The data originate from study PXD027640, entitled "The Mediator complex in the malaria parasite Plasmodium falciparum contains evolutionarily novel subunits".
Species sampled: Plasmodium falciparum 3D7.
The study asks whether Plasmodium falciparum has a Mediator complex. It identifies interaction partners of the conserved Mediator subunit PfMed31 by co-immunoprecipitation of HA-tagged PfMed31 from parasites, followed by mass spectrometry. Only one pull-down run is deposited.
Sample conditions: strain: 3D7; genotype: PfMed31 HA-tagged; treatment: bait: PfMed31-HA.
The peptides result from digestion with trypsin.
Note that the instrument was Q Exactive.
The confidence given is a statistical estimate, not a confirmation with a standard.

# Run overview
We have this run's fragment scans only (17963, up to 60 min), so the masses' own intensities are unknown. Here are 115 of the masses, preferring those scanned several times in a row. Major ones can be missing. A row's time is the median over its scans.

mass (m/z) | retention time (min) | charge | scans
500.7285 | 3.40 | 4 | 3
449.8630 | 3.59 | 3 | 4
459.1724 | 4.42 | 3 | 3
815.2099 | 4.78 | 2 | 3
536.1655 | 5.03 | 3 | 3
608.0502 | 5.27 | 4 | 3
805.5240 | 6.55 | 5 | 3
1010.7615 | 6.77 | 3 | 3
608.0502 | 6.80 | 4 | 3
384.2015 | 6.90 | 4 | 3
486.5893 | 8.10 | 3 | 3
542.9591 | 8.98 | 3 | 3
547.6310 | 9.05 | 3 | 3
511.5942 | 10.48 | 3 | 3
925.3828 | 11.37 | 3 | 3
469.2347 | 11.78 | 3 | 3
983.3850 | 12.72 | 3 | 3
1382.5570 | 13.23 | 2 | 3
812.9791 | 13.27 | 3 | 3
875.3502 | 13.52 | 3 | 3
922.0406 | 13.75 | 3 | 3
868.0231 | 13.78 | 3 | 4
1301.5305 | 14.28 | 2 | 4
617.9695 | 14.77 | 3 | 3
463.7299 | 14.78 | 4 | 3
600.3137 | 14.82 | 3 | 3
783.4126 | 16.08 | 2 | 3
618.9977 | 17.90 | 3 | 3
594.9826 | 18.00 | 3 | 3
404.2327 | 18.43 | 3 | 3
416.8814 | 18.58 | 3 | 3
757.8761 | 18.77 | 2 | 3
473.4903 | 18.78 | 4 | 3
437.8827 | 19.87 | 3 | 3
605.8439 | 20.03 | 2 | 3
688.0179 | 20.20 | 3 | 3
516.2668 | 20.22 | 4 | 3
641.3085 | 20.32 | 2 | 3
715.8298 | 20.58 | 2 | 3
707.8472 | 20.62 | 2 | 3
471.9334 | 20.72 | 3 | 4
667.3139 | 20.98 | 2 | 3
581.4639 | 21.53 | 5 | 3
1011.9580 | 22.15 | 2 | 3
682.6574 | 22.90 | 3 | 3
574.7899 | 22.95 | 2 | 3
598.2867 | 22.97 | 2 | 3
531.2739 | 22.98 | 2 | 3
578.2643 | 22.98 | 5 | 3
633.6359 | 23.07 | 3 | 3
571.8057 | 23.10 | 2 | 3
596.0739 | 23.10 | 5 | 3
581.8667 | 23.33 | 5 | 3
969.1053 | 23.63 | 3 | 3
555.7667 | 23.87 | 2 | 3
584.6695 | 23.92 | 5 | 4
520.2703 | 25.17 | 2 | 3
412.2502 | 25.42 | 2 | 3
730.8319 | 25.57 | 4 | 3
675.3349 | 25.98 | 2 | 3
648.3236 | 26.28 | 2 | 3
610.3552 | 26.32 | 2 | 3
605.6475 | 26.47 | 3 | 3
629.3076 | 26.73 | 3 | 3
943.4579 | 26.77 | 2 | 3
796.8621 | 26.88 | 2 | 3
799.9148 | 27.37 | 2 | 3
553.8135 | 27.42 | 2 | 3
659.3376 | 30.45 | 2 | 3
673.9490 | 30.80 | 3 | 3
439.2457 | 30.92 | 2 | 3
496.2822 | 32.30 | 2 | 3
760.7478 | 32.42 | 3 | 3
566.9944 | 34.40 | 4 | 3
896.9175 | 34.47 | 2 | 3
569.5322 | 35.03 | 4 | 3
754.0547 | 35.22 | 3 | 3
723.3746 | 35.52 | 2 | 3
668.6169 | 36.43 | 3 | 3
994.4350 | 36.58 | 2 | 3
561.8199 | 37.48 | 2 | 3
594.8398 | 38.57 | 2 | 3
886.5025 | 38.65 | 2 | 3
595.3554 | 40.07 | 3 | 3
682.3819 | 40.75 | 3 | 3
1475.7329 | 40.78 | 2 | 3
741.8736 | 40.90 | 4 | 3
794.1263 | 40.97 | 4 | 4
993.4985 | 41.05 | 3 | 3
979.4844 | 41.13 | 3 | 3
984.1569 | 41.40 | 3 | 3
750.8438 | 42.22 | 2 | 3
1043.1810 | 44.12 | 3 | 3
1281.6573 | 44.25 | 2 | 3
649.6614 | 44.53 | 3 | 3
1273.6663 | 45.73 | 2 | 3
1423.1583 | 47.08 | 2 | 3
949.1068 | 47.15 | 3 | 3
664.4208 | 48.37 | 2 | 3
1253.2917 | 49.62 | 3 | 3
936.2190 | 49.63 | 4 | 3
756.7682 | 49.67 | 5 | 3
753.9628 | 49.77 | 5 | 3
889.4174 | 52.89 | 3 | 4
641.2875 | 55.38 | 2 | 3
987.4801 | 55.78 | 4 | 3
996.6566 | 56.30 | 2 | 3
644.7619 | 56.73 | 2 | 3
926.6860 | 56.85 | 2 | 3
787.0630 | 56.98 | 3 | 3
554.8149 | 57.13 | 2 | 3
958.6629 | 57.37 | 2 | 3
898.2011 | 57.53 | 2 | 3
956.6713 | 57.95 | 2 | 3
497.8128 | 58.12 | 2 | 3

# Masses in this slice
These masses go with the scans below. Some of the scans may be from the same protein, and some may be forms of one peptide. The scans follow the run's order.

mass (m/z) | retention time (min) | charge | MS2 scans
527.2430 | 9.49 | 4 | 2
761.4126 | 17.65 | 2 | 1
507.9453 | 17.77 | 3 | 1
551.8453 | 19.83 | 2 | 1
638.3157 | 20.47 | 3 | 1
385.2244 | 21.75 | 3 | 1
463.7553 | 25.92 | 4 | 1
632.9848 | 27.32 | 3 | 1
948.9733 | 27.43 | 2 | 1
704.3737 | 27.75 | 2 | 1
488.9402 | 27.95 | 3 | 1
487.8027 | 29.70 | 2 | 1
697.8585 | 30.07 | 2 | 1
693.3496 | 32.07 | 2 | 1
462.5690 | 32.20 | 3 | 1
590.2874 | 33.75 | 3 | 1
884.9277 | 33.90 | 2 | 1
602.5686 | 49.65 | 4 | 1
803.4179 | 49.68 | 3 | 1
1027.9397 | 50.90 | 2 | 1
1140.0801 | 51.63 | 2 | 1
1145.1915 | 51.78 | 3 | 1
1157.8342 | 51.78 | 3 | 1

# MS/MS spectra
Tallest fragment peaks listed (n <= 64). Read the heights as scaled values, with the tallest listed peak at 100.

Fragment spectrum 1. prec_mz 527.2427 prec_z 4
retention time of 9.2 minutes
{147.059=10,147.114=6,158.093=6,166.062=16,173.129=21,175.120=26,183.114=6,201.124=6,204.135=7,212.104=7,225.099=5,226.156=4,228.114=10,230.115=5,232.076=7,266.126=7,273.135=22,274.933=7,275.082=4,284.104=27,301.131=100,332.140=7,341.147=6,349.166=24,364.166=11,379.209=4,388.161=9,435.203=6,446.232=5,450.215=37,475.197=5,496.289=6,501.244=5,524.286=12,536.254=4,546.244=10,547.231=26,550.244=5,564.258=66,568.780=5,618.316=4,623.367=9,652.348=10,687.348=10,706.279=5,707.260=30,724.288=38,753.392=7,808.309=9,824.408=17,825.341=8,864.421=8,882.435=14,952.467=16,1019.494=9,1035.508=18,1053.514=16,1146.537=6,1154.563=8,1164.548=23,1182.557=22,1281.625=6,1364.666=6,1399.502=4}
Ion assignments: y1+ +R 175.120, y2+ +C[Propionamide] 349.166, y3+ +T 450.215, y4+ +N 564.258, y5+ +C[Carbamidomethyl] 724.288, y6+ +T 825.341, b2+ +YH 301.131, b3+ +S 388.161, b4+ +S 475.197, b6+ +VL 687.348, b7+ +H 824.408, b8+ +Q 952.467, b9+ +T 1053.514, b10+ +E 1182.557, b11+ +V 1281.625, y1-NH3+ 158.093, y2-NH3+ 332.140, y4-H2O+ 546.244, y4-NH3+ 547.231, y5-H2O+ 706.279, y5-NH3+ 707.260, y6-NH3+ 808.309, b9-H2O+ 1035.508, b10-H2O+ 1164.548, b12-H2O+ 1364.666, a2+ 273.135, a10+ 1154.563, internal VT-CO 173.129, internal VT-H2O 183.114, internal VT 201.124, internal QT-H2O 212.104, internal HS 225.099, internal QT 230.115, internal HQ 266.126, internal C[Carbamidomethyl]N 275.082, internal LHQ 379.209
What it could be:
1) YHSSVLHQTEVTC[Carbamidomethyl]NTC[Propionamide]R (confidence 90%)

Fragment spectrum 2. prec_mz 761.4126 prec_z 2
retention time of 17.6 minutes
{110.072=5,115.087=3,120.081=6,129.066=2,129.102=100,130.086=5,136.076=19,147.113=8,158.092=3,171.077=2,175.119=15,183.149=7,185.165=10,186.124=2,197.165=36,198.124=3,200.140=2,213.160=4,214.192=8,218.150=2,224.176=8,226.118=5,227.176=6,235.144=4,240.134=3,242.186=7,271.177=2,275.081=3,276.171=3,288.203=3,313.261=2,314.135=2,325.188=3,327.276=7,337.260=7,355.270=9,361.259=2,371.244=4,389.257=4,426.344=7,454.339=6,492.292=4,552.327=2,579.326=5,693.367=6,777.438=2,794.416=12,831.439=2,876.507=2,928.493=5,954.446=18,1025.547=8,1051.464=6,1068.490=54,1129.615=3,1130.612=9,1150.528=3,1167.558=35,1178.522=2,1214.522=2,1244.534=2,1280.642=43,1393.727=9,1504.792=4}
Ion assignments: y1+ +R 175.119, y2+ +I 288.203, y4+ +GF 492.292, y5+ +S 579.326, y6+ +N 693.367, y7+ +T 794.416, y8+ +C[Carbamidomethyl] 954.446, y9+ +N 1068.490, y10+ +V 1167.558, y11+ +L 1280.642, y12+ +I 1393.727, b2+ +KI 242.186, b3+ +L 355.270, b4+ +V 454.339, y1-NH3+ 158.092, y2-NH3+ 271.177, y9-NH3+ 1051.464, y10-NH3+ 1150.528, b2-H2O+ 224.176, b3-H2O+ 337.260, a2+ 214.192, a3+ 327.276, a4+ 426.344, internal LV-CO 185.165, internal LV 213.160, internal IL 227.176, internal NC[Carbamidomethyl] 275.081, imm(F) 120.081
What it could be:
1) KILVNC[Carbamidomethyl]TNSGFIR (confidence 99%)

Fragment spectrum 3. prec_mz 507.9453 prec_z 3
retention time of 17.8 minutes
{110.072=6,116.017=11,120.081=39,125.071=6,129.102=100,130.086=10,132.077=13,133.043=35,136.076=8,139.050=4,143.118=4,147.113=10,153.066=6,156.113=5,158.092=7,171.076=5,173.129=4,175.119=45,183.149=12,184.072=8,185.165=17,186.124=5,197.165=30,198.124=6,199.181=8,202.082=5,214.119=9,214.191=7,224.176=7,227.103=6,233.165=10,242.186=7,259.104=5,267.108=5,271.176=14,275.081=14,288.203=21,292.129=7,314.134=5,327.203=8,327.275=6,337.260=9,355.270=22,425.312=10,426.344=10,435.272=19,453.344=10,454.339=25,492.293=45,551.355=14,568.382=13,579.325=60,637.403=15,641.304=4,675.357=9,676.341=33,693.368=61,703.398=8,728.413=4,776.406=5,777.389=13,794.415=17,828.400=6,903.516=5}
The same neutral mass as scan 2, at another charge and at about the same time. The peaks in common include scan 2's b3+, b4+, y1+, y2+, y4+, y5+, y6+ and y7+.
Ion assignments: y1+ +R 175.119, y2+ +I 288.203, y3+ +F 435.272, y4+ +G 492.293, y5+ +S 579.325, y6+ +N 693.368, y7+ +T 794.415, b2+ +KI 242.186, b3+ +L 355.270, b4+ +V 454.339, b5+ +N 568.382, b6+ +C[Carbamidomethyl] 728.413, y1-NH3+ 158.092, y2-NH3+ 271.176, y6-H2O+ 675.357, y6-NH3+ 676.341, y7-H2O+ 776.406, y7-NH3+ 777.389, b2-H2O+ 224.176, b3-H2O+ 337.260, b5-NH3+ 551.355, a2+ 214.191, a3+ 327.275, a4+ 426.344, internal NS-H2O 184.072, internal VN-CO 186.124, internal NS 202.082, internal VN 214.119, internal NSG 259.104, internal NC[Carbamidomethyl] 275.081, internal SGF 292.129, internal LVN 327.203, imm(F) 120.081, imm(C(cam)) 133.043
What it could be:
1) KILVNC[Carbamidomethyl]TNSGFIR (confidence 99%)

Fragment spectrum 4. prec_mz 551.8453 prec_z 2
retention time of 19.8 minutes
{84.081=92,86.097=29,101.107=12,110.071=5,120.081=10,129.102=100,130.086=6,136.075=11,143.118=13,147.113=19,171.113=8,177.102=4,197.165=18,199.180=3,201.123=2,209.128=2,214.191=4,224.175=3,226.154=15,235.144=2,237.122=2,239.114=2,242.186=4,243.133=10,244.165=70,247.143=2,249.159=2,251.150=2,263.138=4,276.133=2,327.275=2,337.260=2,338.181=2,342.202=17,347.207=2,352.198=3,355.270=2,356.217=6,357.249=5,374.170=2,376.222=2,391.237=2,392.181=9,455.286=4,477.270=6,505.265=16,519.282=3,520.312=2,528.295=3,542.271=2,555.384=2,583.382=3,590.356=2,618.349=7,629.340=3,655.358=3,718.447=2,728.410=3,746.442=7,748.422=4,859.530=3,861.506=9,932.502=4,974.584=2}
Ion assignments: y1+ +K 147.113, y2+ +P 244.165, y3+ +I 357.249, y4+ +Y 520.312, y6+ +EV 748.422, y7+ +I 861.506, y8+ +I 974.584, b2+ +KI 242.186, b3+ +I 355.270, b5+ +EV 583.382, b6+ +Y 746.442, b7+ +I 859.530, y1-H2O+ 129.102, y1-NH3+ 130.086, y2-H2O+ 226.154, b2-H2O+ 224.175, b3-H2O+ 337.260, a1+ 101.107, a2+ 214.191, a3+ 327.275, a5+ 555.384, a6+ 718.447, internal IEV 342.202, internal IIE 356.217, internal EVY-H2O 374.170, internal VYI 376.222, internal EVY 392.181, internal IIEV 455.286, internal IEVY 505.265, imm(K-NH3) 84.081, imm(L/I) 86.097, imm(Y) 136.075
What it could be:
1) KIIEVYIPK (confidence 99%)
Another precursor seems to contribute: VAGFVTHLMK [z=2] - b2+ 171.113, y3+ 391.237, y4+ 528.295, y5+ 629.340, y6+ 728.410, y8+ 932.502

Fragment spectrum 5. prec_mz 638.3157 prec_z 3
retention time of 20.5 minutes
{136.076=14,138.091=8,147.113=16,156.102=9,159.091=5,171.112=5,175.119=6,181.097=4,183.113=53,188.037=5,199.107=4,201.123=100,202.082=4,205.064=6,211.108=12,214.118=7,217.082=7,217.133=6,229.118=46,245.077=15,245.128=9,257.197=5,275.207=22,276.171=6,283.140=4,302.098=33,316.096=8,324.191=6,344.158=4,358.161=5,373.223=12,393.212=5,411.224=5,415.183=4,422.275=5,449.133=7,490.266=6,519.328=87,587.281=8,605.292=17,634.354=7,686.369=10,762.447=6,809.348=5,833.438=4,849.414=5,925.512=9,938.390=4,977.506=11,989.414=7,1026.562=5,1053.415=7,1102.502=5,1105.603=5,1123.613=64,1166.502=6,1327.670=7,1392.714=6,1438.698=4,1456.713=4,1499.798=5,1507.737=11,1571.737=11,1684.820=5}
Ion assignments: y1+ +K 147.113, y2+ +K 275.207, y3+ +F 422.275, y4+ +P 519.328, y5+ +D 634.354, y6+ +K 762.447, y7+ +Y 925.512, y8+ +T 1026.562, y9+ +P 1123.613, y11+ +GM[Oxidation] 1327.670, y12+ +E 1456.713, y13+ +D 1571.737, y14+ +L 1684.820, b2+ +EV 229.118, y2-H2O+ 257.197, y9-H2O+ 1105.603, y12-CH4SO+ 1392.714, y12-H2O+ 1438.698, y13-CH4SO+ 1507.737, b2-H2O+ 211.108, b3-H2O+ 324.191, a2+ 201.123, internal PT-CO 171.112, internal PT-H2O 181.097, internal PT 199.107, internal GM[Oxidation] 205.064, internal DE-CO 217.082, internal PF-CO 217.133, internal DE 245.077, internal PF 245.128, internal FK 276.171, internal DEG 302.098, internal LDE 358.161, internal PFK 373.223, internal TYK 393.212, internal LDEG 415.183, internal DEGM[Oxidation] 449.133, internal PTYK 490.266, internal PTYKD 605.292, imm(Y) 136.076
What it could be:
1) EVLDEGM[Oxidation]PTYKDPFKK (confidence 99%)

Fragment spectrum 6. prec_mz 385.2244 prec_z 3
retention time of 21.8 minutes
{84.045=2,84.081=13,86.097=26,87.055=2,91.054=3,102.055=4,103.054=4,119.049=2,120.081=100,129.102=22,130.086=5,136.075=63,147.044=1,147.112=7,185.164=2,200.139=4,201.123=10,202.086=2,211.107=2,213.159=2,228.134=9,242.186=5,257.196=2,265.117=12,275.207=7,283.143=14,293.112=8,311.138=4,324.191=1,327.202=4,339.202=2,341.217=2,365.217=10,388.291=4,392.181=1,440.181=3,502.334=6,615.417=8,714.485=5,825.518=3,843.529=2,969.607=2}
Ion assignments: y1+ +K 147.112, y2+ +K 275.207, y3+ +L 388.291, y4+ +N 502.334, y5+ +L 615.417, y6+ +V 714.485, y7+ +E 843.529, b2+ +FY 311.138, b3+ +E 440.181, y1-H2O+ 129.102, y1-NH3+ 130.086, y2-H2O+ 257.196, y7-H2O+ 825.518, a2+ 283.143, internal VL-CO 185.164, internal LN-CO 200.139, internal VL 213.159, internal LN 228.134, internal LK 242.186, internal YE-CO 265.117, internal YE 293.112, internal VLN 327.202, internal LNL 341.217, internal YEV 392.181, imm(E-H2O) 84.045, imm(K-NH3) 84.081, imm(L/I) 86.097, imm(N) 87.055, imm(E) 102.055, imm(F) 120.081, imm(Y) 136.075
What it could be:
1) FYEVLNLKK (confidence 99%)

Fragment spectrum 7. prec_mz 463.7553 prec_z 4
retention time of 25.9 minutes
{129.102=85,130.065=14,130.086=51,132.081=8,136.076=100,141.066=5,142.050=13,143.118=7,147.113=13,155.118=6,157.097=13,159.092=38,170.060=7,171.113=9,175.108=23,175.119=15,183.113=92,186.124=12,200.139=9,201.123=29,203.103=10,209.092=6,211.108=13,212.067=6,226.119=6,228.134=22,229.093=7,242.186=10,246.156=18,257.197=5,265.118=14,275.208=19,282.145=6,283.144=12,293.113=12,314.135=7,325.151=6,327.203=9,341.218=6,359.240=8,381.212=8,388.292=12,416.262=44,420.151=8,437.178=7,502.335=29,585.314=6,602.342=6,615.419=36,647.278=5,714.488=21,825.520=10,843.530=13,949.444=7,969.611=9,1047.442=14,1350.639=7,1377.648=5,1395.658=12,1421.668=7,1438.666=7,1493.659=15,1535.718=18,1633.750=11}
Compared with scan 6, this peptide measures about 698.34 Da heavier. Shared peaks include that scan's y1+, y2+, y3+, y4+, y5+, y6+ and y7+.
Ion assignments: y1+ +K 147.113, y2+ +K 275.208, y3+ +L 388.292, y4+ +N 502.335, y5+ +L 615.419, y6+ +V 714.488, y7+ +E 843.530, y1-H2O+ 129.102, y1-NH3+ 130.086, y2-H2O+ 257.197, y7-H2O+ 825.520, b2-H2O+ 211.108, b3-H2O+ 325.151, a2+ 201.123, internal VLN 327.203, internal LNL 341.218, imm(Y) 136.076
What it could be:
1) EVNNNKFYEVLNLKK (confidence 99%)

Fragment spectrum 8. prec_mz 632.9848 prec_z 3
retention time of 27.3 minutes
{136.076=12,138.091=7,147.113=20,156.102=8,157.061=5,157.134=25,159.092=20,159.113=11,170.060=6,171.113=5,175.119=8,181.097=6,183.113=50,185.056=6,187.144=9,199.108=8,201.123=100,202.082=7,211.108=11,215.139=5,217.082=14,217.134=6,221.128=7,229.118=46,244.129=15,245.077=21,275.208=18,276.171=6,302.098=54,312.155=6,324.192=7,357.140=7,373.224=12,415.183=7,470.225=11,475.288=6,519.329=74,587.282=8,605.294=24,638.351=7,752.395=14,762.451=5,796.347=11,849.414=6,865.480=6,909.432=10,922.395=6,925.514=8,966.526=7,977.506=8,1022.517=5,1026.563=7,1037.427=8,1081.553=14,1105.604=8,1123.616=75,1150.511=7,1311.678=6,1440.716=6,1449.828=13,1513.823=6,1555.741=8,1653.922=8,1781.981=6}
Compared with scan 5, this peptide measures about 15.99 Da lighter. The peaks in common include scan 5's b2+, y1+, y2+, y4+, y6+, y7+, y8+ and y9+. Shifted by that mass: scan 5's y11+ to 1311.678, y12+ to 1440.716, y13+ to 1555.741.
Ion assignments: y1+ +K 147.113, y2+ +K 275.208, y4+ +PF 519.329, y6+ +KD 762.451, y7+ +Y 925.514, y8+ +T 1026.563, y9+ +P 1123.616, y11+ +GM 1311.678, y12+ +E 1440.716, y13+ +D 1555.741, b2+ +EV 229.118, y9-H2O+ 1105.604, b2-H2O+ 211.108, b3-H2O+ 324.192, a2+ 201.123, internal PT-CO 171.113, internal PT-H2O 181.097, internal PT 199.108, internal DE-CO 217.082, internal KD 244.129, internal DE 245.077, internal FK 276.171, internal DEG 302.098, internal PFK 373.224, internal LDEG 415.183, internal PTYKD 605.294, imm(Y) 136.076
What it could be:
1) EVLDEGMPTYKDPFKK (confidence 99%)

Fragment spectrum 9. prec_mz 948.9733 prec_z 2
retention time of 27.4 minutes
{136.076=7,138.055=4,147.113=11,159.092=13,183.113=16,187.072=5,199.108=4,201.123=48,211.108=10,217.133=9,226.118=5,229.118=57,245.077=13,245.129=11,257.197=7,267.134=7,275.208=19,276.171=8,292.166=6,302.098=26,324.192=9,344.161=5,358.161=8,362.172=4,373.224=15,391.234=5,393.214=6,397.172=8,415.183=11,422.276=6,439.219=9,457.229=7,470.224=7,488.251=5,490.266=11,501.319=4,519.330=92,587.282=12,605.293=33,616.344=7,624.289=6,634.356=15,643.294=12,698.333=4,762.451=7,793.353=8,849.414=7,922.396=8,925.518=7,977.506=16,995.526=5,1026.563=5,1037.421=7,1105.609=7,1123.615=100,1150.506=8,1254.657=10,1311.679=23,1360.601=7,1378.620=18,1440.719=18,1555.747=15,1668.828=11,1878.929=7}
The same neutral mass as scan 8, at another charge and at about the same time. Shared peaks include that scan's y4+, y6+, y7+, y8+, y9+, y11+, y12+ and y13+.
Ion assignments: y1+ +K 147.113, y2+ +K 275.208, y3+ +F 422.276, y4+ +P 519.330, y5+ +D 634.356, y6+ +K 762.451, y7+ +Y 925.518, y8+ +T 1026.563, y9+ +P 1123.615, y10+ +M 1254.657, y11+ +G 1311.679, y12+ +E 1440.719, y13+ +D 1555.747, y14+ +L 1668.828, b2+ +EV 229.118, b4+ +LD 457.229, b6+ +EG 643.294, b12+ 1378.620, y2-H2O+ 257.197, y4-H2O+ 501.319, y5-H2O+ 616.344, y9-H2O+ 1105.609, b2-H2O+ 211.108, b3-H2O+ 324.192, b4-H2O+ 439.219, b12-H2O+ 1360.601, a2+ 201.123, internal EG 187.072, internal PT 199.108, internal PF-CO 217.133, internal DE 245.077, internal PF 245.129, internal FK 276.171, internal YK 292.166, internal DEG 302.098, internal PTY-H2O 344.161, internal LDE 358.161, internal PTY 362.172, internal PFK 373.224, internal TYK 393.214, internal LDEG 415.183, internal KDPF 488.251, internal PTYK 490.266, internal PTYKD 605.293, imm(Y) 136.076
What it could be:
1) EVLDEGMPTYKDPFKK (confidence 99%)

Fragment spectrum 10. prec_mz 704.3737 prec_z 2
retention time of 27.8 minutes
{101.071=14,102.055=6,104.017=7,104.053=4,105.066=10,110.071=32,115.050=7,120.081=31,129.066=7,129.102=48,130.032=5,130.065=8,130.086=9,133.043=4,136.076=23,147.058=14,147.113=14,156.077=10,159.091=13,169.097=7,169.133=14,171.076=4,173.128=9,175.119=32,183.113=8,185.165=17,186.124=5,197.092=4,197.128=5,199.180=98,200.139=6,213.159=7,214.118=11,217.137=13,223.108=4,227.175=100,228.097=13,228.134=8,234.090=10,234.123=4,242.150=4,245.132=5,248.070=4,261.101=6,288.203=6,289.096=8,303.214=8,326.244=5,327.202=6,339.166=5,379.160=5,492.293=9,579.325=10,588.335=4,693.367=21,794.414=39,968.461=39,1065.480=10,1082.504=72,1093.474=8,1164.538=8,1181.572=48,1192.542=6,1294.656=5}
Against scan 2, the neutral mass is about 114.08 Da lighter. The peaks in common include that scan's y1+, y2+, y4+, y5+, y6+ and y7+.
Ion assignments: y1+ +R 175.119, y2+ +I 288.203, y4+ +GF 492.293, y5+ +S 579.325, y6+ +N 693.367, y7+ +T 794.414, y8+ +C[Propionamide] 968.461, y9+ +N 1082.504, y10+ +V 1181.572, y11+ +L 1294.656, b2+ +IL 227.175, b3+ +V 326.244, y9-NH3+ 1065.480, y10-NH3+ 1164.538, a2+ 199.180, internal LV-CO 185.165, internal VN-CO 186.124, internal LV 213.159, internal VN 214.118, internal NC[Propionamide]-CO 261.101, internal NC[Propionamide] 289.096, internal LVN 327.202, imm(F) 120.081
What it could be:
1) ILVNC[Propionamide]TNSGFIR (confidence 90%)

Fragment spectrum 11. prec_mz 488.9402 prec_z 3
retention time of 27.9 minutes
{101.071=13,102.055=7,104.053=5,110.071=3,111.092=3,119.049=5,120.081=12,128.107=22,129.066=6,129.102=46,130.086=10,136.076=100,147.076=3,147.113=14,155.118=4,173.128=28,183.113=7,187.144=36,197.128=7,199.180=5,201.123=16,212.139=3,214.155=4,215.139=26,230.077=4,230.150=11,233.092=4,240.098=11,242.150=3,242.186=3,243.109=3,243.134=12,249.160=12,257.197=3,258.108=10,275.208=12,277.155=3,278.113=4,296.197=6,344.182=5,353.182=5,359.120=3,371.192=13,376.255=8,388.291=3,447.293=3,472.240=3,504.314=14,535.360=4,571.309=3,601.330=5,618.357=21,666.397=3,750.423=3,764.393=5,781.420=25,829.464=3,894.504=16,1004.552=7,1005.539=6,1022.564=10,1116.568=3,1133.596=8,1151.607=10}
Ion assignments: y1+ +K 147.113, y2+ +K 275.208, y3+ +T 376.255, y4+ +A 447.293, y5+ +G 504.314, y6+ +N 618.357, y7+ +Y 781.420, y8+ +L 894.504, y9+ +Q 1022.564, y10+ +E 1151.607, b2+ +VT 201.123, b5+ +LEQ 571.309, y1-H2O+ 129.102, y1-NH3+ 130.086, y2-H2O+ 257.197, y6-NH3+ 601.330, y7-NH3+ 764.393, y9-H2O+ 1004.552, y9-NH3+ 1005.539, y10-H2O+ 1133.596, b2-H2O+ 183.113, b3-H2O+ 296.197, a2+ 173.128, internal GA 129.066, internal TL-CO 187.144, internal TL-H2O 197.128, internal TK-H2O 212.139, internal QL-CO 214.155, internal TL 215.139, internal TK 230.150, internal EQ-H2O 240.098, internal QL 242.150, internal NGA 243.109, internal LE 243.134, internal LY-CO 249.160, internal EQ 258.108, internal LY 277.155, internal YN 278.113, internal TLE 344.182, internal LEQ-H2O 353.182, internal LEQ 371.192, internal TLEQ 472.240, imm(Q) 101.071, imm(E) 102.055, imm(Y) 136.076
What it could be:
1) VTLEQLYNGATKK (confidence 99%)

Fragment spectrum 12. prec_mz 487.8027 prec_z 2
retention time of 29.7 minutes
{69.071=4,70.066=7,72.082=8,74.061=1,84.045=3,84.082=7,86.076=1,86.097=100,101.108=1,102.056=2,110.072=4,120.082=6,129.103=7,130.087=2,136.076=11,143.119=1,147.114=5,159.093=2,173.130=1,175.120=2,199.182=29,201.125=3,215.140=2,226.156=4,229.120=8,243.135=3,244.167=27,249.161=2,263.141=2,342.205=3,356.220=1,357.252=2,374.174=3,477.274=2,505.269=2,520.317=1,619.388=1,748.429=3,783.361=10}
Relative to scan 4, this peptide measures about 128.09 Da lighter. Recurring here: that scan's y1+, y2+, y3+, y4+ and y6+.
Ion assignments: y1+ +K 147.114, y2+ +P 244.167, y3+ +I 357.252, y4+ +Y 520.317, y5+ +V 619.388, y6+ +E 748.429, b3+ +IIE 356.220, y1-H2O+ 129.103, y1-NH3+ 130.087, y2-H2O+ 226.156, a2+ 199.182, internal EV-CO 201.125, internal IE-CO 215.140, internal EV 229.120, internal IE 243.135, internal VY 263.141, internal IEV 342.205, internal IEVY 505.269, imm(P) 70.066, imm(V) 72.082, imm(E-H2O) 84.045, imm(K-NH3) 84.082, imm(L/I) 86.097, imm(K) 101.108, imm(E) 102.056, imm(Y) 136.076
What it could be:
1) IIEVYIPK (confidence 90%)

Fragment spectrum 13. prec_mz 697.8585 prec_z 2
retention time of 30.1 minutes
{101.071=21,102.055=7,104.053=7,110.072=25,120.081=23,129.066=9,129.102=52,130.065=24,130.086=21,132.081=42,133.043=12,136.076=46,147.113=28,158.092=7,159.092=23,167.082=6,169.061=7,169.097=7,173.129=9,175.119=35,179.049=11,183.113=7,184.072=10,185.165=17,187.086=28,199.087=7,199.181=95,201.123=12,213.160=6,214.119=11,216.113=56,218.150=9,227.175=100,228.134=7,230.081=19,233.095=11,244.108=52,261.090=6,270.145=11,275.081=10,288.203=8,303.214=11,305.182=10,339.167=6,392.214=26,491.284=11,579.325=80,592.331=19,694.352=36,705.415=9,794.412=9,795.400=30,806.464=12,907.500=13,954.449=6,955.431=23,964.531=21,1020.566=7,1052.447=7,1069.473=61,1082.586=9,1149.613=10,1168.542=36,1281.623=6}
Against scan 10, this peptide measures about 13.03 Da lighter. Shared peaks include scan 10's b2+, y1+, y2+ and y5+. Moved by the same mass: that scan's y8+ to 955.431, y9+ to 1069.473, y10+ to 1168.542, y11+ to 1281.623.
Ion assignments: y1+ +R 175.119, y2+ +I 288.203, y5+ +SGF 579.325, y6+ +N[Deamidated] 694.352, y7+ +T 795.400, y8+ +C[Carbamidomethyl] 955.431, y9+ +N 1069.473, y10+ +V 1168.542, y11+ +L 1281.623, b2+ +IL 227.175, y1-NH3+ 158.092, y6-NH3++ 339.167, y9-NH3+ 1052.447, a2+ 199.181, internal LV-CO 185.165, internal LV 213.160, internal VN 214.119, internal NC[Carbamidomethyl] 275.081, imm(F) 120.081, imm(C(cam)) 133.043
What it could be:
1) ILVNC[Carbamidomethyl]TN[Deamidated]SGFIR (confidence 99%)

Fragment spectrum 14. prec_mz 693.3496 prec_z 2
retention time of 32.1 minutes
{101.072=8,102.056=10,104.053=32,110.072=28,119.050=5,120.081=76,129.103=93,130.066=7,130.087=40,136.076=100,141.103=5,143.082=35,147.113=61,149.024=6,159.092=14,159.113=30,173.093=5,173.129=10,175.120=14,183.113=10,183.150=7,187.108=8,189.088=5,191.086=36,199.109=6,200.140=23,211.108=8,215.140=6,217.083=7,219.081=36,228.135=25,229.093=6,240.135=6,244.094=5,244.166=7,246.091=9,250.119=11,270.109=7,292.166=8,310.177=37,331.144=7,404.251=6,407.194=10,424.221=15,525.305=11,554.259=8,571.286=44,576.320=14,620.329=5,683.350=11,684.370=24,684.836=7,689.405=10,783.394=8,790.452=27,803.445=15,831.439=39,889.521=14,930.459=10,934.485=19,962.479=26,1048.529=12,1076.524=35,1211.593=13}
Ion assignments: y1+ +K 147.113, y2+ +Y 310.177, y3+ +N 424.221, b5+ 571.286, b6+ +L 684.370, b7+ +F 831.439, b8+ +M 962.479, b9+ +N 1076.524, y1-H2O+ 129.103, y1-NH3+ 130.087, y2-H2O+ 292.166, y3-NH3+ 407.194, b5-NH3+ 554.259, a7+ 803.445, a8+ 934.485, a9+ 1048.529, prec-NH3++ 684.836, internal MN 246.091, imm(E) 102.056, imm(M) 104.053, imm(F) 120.081, imm(Y) 136.076
What it could be:
1) REGIDLFMNYK (confidence 99%)

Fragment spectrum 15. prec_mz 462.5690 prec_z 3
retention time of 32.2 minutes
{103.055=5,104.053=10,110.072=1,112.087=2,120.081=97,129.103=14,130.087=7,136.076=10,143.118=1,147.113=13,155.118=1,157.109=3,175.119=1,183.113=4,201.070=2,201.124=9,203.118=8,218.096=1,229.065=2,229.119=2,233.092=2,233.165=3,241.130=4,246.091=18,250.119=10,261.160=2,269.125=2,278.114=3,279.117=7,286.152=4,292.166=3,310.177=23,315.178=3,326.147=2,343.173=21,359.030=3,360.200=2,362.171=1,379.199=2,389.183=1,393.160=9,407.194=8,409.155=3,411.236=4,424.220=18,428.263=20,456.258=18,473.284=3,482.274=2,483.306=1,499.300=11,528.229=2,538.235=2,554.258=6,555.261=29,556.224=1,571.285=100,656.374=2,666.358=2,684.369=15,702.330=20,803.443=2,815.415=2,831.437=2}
Same neutral mass as scan 14, at another charge and at about the same time. The peaks in common include scan 14's b5+, b6+, b7+, y1+, y2+ and y3+.
Ion assignments: y1+ +K 147.113, y2+ +Y 310.177, y3+ +N 424.220, y4+ +M 555.261, y5+ +F 702.330, y6+ +L 815.415, b2+ +RE 286.152, b3+ +G 343.173, b4+ +I 456.258, b5+ +D 571.285, b6+ +L 684.369, b7+ +F 831.437, y1-H2O+ 129.103, y1-NH3+ 130.087, y2-H2O+ 292.166, y3-NH3+ 407.194, y4-NH3+ 538.235, b2-NH3+ 269.125, b3-NH3+ 326.147, b5-NH3+ 554.258, b6-H2O+ 666.358, a3+ 315.178, a4+ 428.263, a6+ 656.374, a7+ 803.443, internal ID-CO 201.124, internal MN-CO 218.096, internal ID 229.119, internal LF-CO 233.165, internal MN 246.091, internal NY-CO 250.119, internal LF 261.160, internal NY 278.114, internal FM 279.117, internal FMN 393.160, internal MNY 409.155, internal FMNY 556.224, imm(M) 104.053, imm(R-NH3) 112.087, imm(F) 120.081, imm(Y) 136.076
What it could be:
1) REGIDLFMNYK (confidence 99%)

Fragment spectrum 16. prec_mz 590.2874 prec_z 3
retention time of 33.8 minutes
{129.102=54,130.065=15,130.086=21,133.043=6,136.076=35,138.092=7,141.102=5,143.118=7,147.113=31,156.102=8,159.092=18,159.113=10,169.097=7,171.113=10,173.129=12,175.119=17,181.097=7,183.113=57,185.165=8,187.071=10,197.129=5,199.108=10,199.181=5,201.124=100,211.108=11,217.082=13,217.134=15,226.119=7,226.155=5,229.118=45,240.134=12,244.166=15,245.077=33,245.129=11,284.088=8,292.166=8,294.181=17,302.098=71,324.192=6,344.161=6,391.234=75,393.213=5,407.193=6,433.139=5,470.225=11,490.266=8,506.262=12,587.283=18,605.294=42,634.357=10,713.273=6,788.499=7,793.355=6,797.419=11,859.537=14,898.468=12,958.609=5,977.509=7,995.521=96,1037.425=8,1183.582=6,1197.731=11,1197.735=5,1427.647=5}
Relative to scan 9, this peptide measures about 128.09 Da lighter. Recurring here: scan 9's b2+ and y1+. Shifted by that mass: that scan's y3+ to 294.181 (y2+ here), y4+ to 391.234 (y3+ here), y5+ to 506.262 (y4+ here), y6+ to 634.357 (y5+ here), y7+ to 797.419 (y6+ here).
Ion assignments: y1+ +K 147.113, y2+ +F 294.181, y3+ +P 391.234, y4+ +D 506.262, y5+ +K 634.357, y6+ +Y 797.419, y7+ +T 898.468, y8+ +P 995.521, y10+ +GM 1183.582, y12+ +DE 1427.647, b2+ +EV 229.118, y1-H2O+ 129.102, y1-NH3+ 130.086, y8-H2O+ 977.509, b2-H2O+ 211.108, b3-H2O+ 324.192, a2+ 201.124, internal PT-CO 171.113, internal PT-H2O 181.097, internal EG 187.071, internal PT 199.108, internal DE-CO 217.082, internal PF-CO 217.134, internal DE 245.077, internal PF 245.129, internal DEG-H2O 284.088, internal YK 292.166, internal DEG 302.098, internal TYK 393.213, internal YKD 407.193, internal DEGM 433.139, internal PTYK 490.266, internal PTYKD 605.294, imm(Y) 136.076
What it could be:
1) EVLDEGMPTYKDPFK (confidence 99%)

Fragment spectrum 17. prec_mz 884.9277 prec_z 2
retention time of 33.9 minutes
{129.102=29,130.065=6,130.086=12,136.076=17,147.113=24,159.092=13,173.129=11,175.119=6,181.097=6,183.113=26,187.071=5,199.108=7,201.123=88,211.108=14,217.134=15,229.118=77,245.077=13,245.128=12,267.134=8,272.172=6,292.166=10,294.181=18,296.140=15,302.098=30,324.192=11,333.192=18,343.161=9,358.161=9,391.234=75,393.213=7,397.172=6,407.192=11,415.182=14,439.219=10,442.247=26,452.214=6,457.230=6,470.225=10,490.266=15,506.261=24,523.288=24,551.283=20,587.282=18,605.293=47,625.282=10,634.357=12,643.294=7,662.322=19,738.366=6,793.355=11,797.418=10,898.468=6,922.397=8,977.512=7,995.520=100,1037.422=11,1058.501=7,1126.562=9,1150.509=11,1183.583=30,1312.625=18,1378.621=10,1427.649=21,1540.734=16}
Same neutral mass as scan 16, at another charge and at about the same time. Shared peaks include that scan's y3+, y4+, y5+, y6+, y7+, y8+, y10+ and y12+.
Ion assignments: y1+ +K 147.113, y2+ +F 294.181, y3+ +P 391.234, y4+ +D 506.261, y5+ +K 634.357, y6+ +Y 797.418, y7+ +T 898.468, y8+ +P 995.520, y9+ +M 1126.562, y10+ +G 1183.583, y11+ +E 1312.625, y12+ +D 1427.649, y13+ +L 1540.734, b2+ +EV 229.118, b4+ +LD 457.230, b6+ +EG 643.294, b12+ 1378.621, y1-H2O+ 129.102, y1-NH3+ 130.086, y8-H2O+ 977.512, b2-H2O+ 211.108, b3-H2O+ 324.192, b4-H2O+ 439.219, b6-H2O+ 625.282, a2+ 201.123, internal PT-H2O 181.097, internal EG 187.071, internal PT 199.108, internal PF-CO 217.134, internal DE 245.077, internal PF 245.128, internal YK 292.166, internal DEG 302.098, internal LDE 358.161, internal TYK 393.213, internal YKD 407.192, internal LDEG 415.182, internal PTYK 490.266, internal PTYKD 605.293, imm(Y) 136.076
What it could be:
1) EVLDEGMPTYKDPFK (confidence 99%)

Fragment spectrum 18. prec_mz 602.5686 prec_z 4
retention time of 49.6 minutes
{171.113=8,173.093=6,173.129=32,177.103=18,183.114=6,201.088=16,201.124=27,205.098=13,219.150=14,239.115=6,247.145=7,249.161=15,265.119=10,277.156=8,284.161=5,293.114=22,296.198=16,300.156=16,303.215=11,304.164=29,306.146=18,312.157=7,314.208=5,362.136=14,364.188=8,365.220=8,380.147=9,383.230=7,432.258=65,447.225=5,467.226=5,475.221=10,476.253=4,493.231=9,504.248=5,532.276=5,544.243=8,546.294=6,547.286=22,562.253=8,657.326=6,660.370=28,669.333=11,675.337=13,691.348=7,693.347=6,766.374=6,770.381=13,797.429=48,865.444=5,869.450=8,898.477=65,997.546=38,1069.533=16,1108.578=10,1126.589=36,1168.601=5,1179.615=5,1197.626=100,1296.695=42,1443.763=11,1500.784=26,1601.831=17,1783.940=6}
Ion assignments: y2+ +RK 303.215, y3+ +E 432.258, y4+ +D 547.286, y5+ +L 660.370, y6+ +H 797.429, y7+ +T 898.477, y8+ +V 997.546, y9+ +E 1126.589, y10+ +A 1197.626, y11+ +V 1296.695, y12+ +F 1443.763, y13+ +G 1500.784, y14+ +T 1601.831, b2+ +IS 201.124, b3+ +L 314.208, b6+ +YES 693.347, y9-H2O+ 1108.578, y10-H2O+ 1179.615, y16-H2O+ 1783.940, b2-H2O+ 183.114, b3-H2O+ 296.198, b6-H2O+ 675.337, b16-H2O++ 865.444, a2+ 173.129, internal VA 171.113, internal AE-CO 173.093, internal GF-CO 177.103, internal AE 201.088, internal GF 205.098, internal FV-CO 219.150, internal TH 239.115, internal FV 247.145, internal LY-CO 249.161, internal YE-CO 265.119, internal LY 277.156, internal YE 293.114, internal VAE 300.156, internal TGF 306.146, internal YES-H2O 362.136, internal SLY 364.188, internal YES 380.147, internal FVAE 447.225, internal EVTH 467.226, internal SLYE 493.231
What it could be:
1) ISLYESLTGFVAEVTHLDERK (confidence 99%)

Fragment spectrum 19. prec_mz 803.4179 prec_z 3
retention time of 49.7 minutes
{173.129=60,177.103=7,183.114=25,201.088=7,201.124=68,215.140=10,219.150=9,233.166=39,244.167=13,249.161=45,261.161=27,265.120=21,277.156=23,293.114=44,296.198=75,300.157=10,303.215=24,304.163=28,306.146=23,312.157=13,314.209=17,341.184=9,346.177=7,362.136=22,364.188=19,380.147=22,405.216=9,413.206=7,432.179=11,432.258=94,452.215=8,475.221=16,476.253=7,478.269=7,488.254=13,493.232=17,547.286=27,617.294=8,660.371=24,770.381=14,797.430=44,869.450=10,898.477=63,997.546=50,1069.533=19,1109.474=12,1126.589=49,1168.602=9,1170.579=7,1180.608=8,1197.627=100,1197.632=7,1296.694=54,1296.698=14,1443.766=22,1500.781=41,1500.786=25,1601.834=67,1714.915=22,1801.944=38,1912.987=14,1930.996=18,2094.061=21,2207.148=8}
Ion assignments: y2+ +RK 303.215, y3+ +E 432.258, y4+ +D 547.286, y5+ +L 660.371, y6+ +H 797.430, y7+ +T 898.477, y8+ +V 997.546, y9+ +E 1126.589, y10+ +A 1197.627, y11+ +V 1296.694, y12+ +F 1443.766, y13+ +G 1500.781, y14+ +T 1601.834, y15+ +L 1714.915, y16+ +S 1801.944, y17+ +E 1930.996, y18+ +Y 2094.061, y19+ +L 2207.148, b2+ +IS 201.124, b3+ +L 314.209, y10-NH3+ 1180.608, y17-H2O+ 1912.987, b2-H2O+ 183.114, b3-H2O+ 296.198, a2+ 173.129, internal AE 201.088, internal LT 215.140, internal LY-CO 249.161, internal YE-CO 265.120, internal LY 277.156, internal YE 293.114, internal VAE 300.157, internal TGF 306.146, internal SLY-H2O 346.177, internal YES-H2O 362.136, internal SLY 364.188, internal YES 380.147, internal TGFV 405.216, internal SLYE 493.232
What it could be:
1) ISLYESLTGFVAEVTHLDERK isolated at M+1 (confidence 99%)

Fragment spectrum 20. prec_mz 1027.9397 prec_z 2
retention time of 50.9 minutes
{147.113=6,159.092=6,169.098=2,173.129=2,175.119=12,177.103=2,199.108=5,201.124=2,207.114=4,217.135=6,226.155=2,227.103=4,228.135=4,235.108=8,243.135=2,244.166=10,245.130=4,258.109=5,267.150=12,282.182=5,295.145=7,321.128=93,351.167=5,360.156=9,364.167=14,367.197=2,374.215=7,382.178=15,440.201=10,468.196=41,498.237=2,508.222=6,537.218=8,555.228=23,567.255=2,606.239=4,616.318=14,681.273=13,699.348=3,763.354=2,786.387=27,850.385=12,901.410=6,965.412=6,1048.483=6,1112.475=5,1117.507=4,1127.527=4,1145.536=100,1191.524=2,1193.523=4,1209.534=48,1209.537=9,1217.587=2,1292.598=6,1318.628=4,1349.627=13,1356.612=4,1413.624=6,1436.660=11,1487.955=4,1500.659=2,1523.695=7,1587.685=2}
Ion assignments: y1+ +R 175.119, y3+ +QA 374.215, y6+ +GGQ 616.318, y7+ +M[Oxidation] 763.354, y8+ +S 850.385, y9+ +D 965.412, y10+ +F 1112.475, y11+ +P 1209.534, y12+ +F 1356.612, y13+ +G 1413.624, y14+ +S 1500.659, y15+ +S 1587.685, b2+ +[Acetyl]-MF 321.128, b3+ +F 468.196, b4+ +S 555.228, y8-CH4SO+ 786.387, y9-CH4SO+ 901.410, y10-CH4SO+ 1048.483, y11-CH4SO+ 1145.536, y11-H2O+ 1191.524, y12-CH4SO+ 1292.598, y13-CH4SO+ 1349.627, y14-CH4SO+ 1436.660, y15-CH4SO+ 1523.695, b4-H2O+ 537.218, b6-H2O+ 681.273, a3+ 440.201, internal FS-CO 207.114, internal FP-CO 217.135, internal FS 235.108, internal FP 245.130, internal FF-CO 267.150, internal FF 295.145, internal PFD 360.156, internal FFS-H2O 364.167, internal FFS 382.178
What it could be:
1) [Acetyl]-MFFSSGFPFDSM[Oxidation]GGQQAR (confidence 99%)

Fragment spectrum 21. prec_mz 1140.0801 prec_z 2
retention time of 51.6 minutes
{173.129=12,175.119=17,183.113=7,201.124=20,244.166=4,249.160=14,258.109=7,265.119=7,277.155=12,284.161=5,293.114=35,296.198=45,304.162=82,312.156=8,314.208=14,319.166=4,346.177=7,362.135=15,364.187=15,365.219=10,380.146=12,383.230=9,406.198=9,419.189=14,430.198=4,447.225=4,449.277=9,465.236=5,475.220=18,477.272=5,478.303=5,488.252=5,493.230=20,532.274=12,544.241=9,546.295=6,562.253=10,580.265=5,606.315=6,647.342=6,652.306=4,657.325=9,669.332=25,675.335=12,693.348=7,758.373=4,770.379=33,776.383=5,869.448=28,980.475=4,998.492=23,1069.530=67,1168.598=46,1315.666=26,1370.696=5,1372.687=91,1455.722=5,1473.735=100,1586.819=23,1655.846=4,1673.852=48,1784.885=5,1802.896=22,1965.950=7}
Compared with scan 18, the neutral mass is about 128.10 Da lighter. Recurring here: that scan's b2+, b3+ and b6+. Shifted by that mass: that scan's y2+ to 175.119 (y1+ here), y3+ to 304.162 (y2+ here), y4+ to 419.189 (y3+ here), y5+ to 532.274 (y4+ here), y6+ to 669.332 (y5+ here).
Ion assignments: y1+ +R 175.119, y2+ +E 304.162, y3+ +D 419.189, y4+ +L 532.274, y5+ +H 669.332, y6+ +T 770.379, y7+ +V 869.448, y8+ +E 998.492, y9+ +A 1069.530, y10+ +V 1168.598, y11+ +F 1315.666, y12+ +G 1372.687, y13+ +T 1473.735, y14+ +L 1586.819, y15+ +S 1673.852, y16+ +E 1802.896, y17+ +Y 1965.950, b2+ +IS 201.124, b3+ +L 314.208, b4+ +Y 477.272, b5+ +E 606.315, b6+ +S 693.348, y5-NH3+ 652.306, y8-H2O+ 980.475, y13-H2O+ 1455.722, y15-H2O+ 1655.846, y16-H2O+ 1784.885, b2-H2O+ 183.113, b3-H2O+ 296.198, b6-H2O+ 675.335, a2+ 173.129, a4+ 449.277, internal LY-CO 249.160, internal YE-CO 265.119, internal LY 277.155, internal YE 293.114, internal SLY-H2O 346.177, internal YES-H2O 362.135, internal SLY 364.187, internal YES 380.146, internal LYE 406.198, internal FVAE 447.225, internal SLYE 493.230
What it could be:
1) ISLYESLTGFVAEVTHLDER (confidence 99%)

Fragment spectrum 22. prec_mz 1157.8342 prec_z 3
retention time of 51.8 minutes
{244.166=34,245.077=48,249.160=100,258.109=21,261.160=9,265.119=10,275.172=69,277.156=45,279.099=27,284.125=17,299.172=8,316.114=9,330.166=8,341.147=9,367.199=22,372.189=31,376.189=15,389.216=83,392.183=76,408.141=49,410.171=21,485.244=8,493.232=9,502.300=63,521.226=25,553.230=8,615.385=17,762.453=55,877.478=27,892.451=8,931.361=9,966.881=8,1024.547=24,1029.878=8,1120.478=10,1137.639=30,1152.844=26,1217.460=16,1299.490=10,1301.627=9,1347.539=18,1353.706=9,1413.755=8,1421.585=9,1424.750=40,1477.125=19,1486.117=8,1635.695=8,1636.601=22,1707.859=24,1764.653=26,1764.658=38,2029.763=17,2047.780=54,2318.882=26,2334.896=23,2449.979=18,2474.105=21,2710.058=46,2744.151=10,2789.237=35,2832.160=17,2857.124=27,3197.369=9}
Ion assignments: y3+ +AGK 275.172, y4+ +N 389.216, y5+ +L 502.300, y6+ +I 615.385, y7+ +F 762.453, y8+ +D 877.478, y9+ +F 1024.547, y10+ +L 1137.639, y12+ +TD 1353.706, y13+ +A 1424.750, y16+ +PAD 1707.859, b2+ +LY 277.156, b3+ +D 392.183, b4+ +E 521.226, b14+ 1636.601, b15+ +Q 1764.653, b18+ +PAD 2047.780, b21+ +ATD 2334.896, b24+ +LFD 2710.058, b25+ +F 2857.124, b28+ +ILN 3197.369, y4-NH3+ 372.189, b18-H2O+ 2029.763, a2+ 249.160, a4+ 493.232, internal DE 245.077, internal EQ 258.109, internal LF 261.160, internal YD 279.099, internal PAD 284.125, internal LNA 299.172, internal TDL 330.166, internal DLF 376.189, internal YDE 408.141, internal FDF 410.171
What it could be:
1) LYDEYGEEGLENGEQPADATDLFDFILNAGK and a calcium ion in place of two protons (+37.947 Da), position not fixed by the fragments (confidence 90%)

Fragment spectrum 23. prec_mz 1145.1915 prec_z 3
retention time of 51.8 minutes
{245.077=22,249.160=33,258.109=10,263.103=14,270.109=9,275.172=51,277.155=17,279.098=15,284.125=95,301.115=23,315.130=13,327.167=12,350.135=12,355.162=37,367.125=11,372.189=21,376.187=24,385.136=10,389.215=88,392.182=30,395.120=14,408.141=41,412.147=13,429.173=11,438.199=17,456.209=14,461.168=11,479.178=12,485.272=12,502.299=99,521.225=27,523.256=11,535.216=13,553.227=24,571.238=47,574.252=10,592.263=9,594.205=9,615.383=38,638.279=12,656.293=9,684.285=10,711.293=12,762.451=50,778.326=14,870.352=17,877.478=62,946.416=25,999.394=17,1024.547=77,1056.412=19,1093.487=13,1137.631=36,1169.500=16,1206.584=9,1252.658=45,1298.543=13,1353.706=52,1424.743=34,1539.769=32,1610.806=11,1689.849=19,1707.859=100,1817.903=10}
Against scan 22, this peptide measures about 37.93 Da lighter. The peaks in common include that scan's y6+, y7+, y8+, y9+, y10+, y12+, y13+ and y16+.
Ion assignments: y3+ +AGK 275.172, y4+ +N 389.215, y5+ +L 502.299, y6+ +I 615.383, y7+ +F 762.451, y8+ +D 877.478, y9+ +F 1024.547, y10+ +L 1137.631, y11+ +D 1252.658, y12+ +T 1353.706, y13+ +A 1424.743, y14+ +D 1539.769, y15+ +A 1610.806, y16+ +P 1707.859, b2+ +LY 277.155, b3+ +D 392.182, b4+ +E 521.225, b5+ +Y 684.285, b7+ +GE 870.352, b8+ +E 999.394, b9+ +G 1056.412, b10+ +L 1169.500, b11+ +E 1298.543, y4-NH3+ 372.189, y5-NH3+ 485.272, y16-H2O+ 1689.849, y17-H2O+ 1817.903, a2+ 249.160, a5+ 656.293, internal DE 245.077, internal EQ 258.109, internal FD 263.103, internal YD 279.098, internal PAD 284.125, internal ENG 301.115, internal GEQ 315.130, internal EYG 350.135, internal EQP 355.162, internal DLF 376.187, internal YDE 408.141, internal NGEQ 429.173, internal PADAT 456.209, internal EYGE 479.178, internal LFDF 523.256, internal PADATD 571.238
What it could be:
1) LYDEYGEEGLENGEQPADATDLFDFILNAGK (confidence 99%)

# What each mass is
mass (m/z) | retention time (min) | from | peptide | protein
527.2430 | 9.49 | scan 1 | YHSSVLHQTEVTC[Carbamidomethyl]NTC[Propionamide]R | HSP40, subfamily A (Q8IL88)
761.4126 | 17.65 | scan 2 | KILVNC[Carbamidomethyl]TNSGFIR | HSP40, subfamily A (Q8IL88)
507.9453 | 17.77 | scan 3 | KILVNC[Carbamidomethyl]TNSGFIR | HSP40, subfamily A (Q8IL88)
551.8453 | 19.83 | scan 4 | KIIEVYIPK | HSP40, subfamily A (Q8IL88)
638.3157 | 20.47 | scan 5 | EVLDEGM[Oxidation]PTYKDPFKK | HSP40, subfamily A (Q8IL88)
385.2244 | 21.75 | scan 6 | FYEVLNLKK | HSP40, subfamily A (Q8IL88)
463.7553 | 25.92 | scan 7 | EVNNNKFYEVLNLKK | HSP40, subfamily A (Q8IL88)
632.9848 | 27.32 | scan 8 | EVLDEGMPTYKDPFKK | HSP40, subfamily A (Q8IL88)
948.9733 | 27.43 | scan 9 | EVLDEGMPTYKDPFKK | HSP40, subfamily A (Q8IL88)
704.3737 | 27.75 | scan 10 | ILVNC[Propionamide]TNSGFIR | HSP40, subfamily A (Q8IL88)
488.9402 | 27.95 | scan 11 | VTLEQLYNGATKK | HSP40, subfamily A (Q8IL88)
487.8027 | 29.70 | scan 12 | IIEVYIPK | HSP40, subfamily A (Q8IL88)
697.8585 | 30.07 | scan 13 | ILVNC[Carbamidomethyl]TN[Deamidated]SGFIR | HSP40, subfamily A (Q8IL88)
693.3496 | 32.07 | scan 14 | REGIDLFMNYK | HSP40, subfamily A (Q8IL88)
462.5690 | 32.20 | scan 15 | REGIDLFMNYK | HSP40, subfamily A (Q8IL88)
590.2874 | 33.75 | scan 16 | EVLDEGMPTYKDPFK | HSP40, subfamily A (Q8IL88)
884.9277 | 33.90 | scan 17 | EVLDEGMPTYKDPFK | HSP40, subfamily A (Q8IL88)
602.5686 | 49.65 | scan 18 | ISLYESLTGFVAEVTHLDERK | HSP40, subfamily A (Q8IL88)
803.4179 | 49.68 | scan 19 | ISLYESLTGFVAEVTHLDERK isolated at M+1 | HSP40, subfamily A (Q8IL88)
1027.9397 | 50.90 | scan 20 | [Acetyl]-MFFSSGFPFDSM[Oxidation]GGQQAR | HSP40, subfamily A (Q8IL88)
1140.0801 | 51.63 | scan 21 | ISLYESLTGFVAEVTHLDER | HSP40, subfamily A (Q8IL88)
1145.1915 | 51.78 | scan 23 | LYDEYGEEGLENGEQPADATDLFDFILNAGK | HSP40, subfamily A (Q8IL88)
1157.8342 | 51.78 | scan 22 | LYDEYGEEGLENGEQPADATDLFDFILNAGK and a calcium ion in place of two protons (+37.947 Da), position not fixed by the fragments | HSP40, subfamily A (Q8IL88)

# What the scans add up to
- Scans 1, 2, 3, 4, 5, 6, 7, 8, 9, 10, 11, 12, 13, 14, 15, 16, 17, 18, 19, 20, 21, 22 and 23: 15 peptides of HSP40, subfamily A (PF3D7_1437900, Q8IL88). These scans cover residues 1-18, 22-36, 83-113, 128-140, 179-195, 220-228, 267-310 and 316-331 of its 424 residues.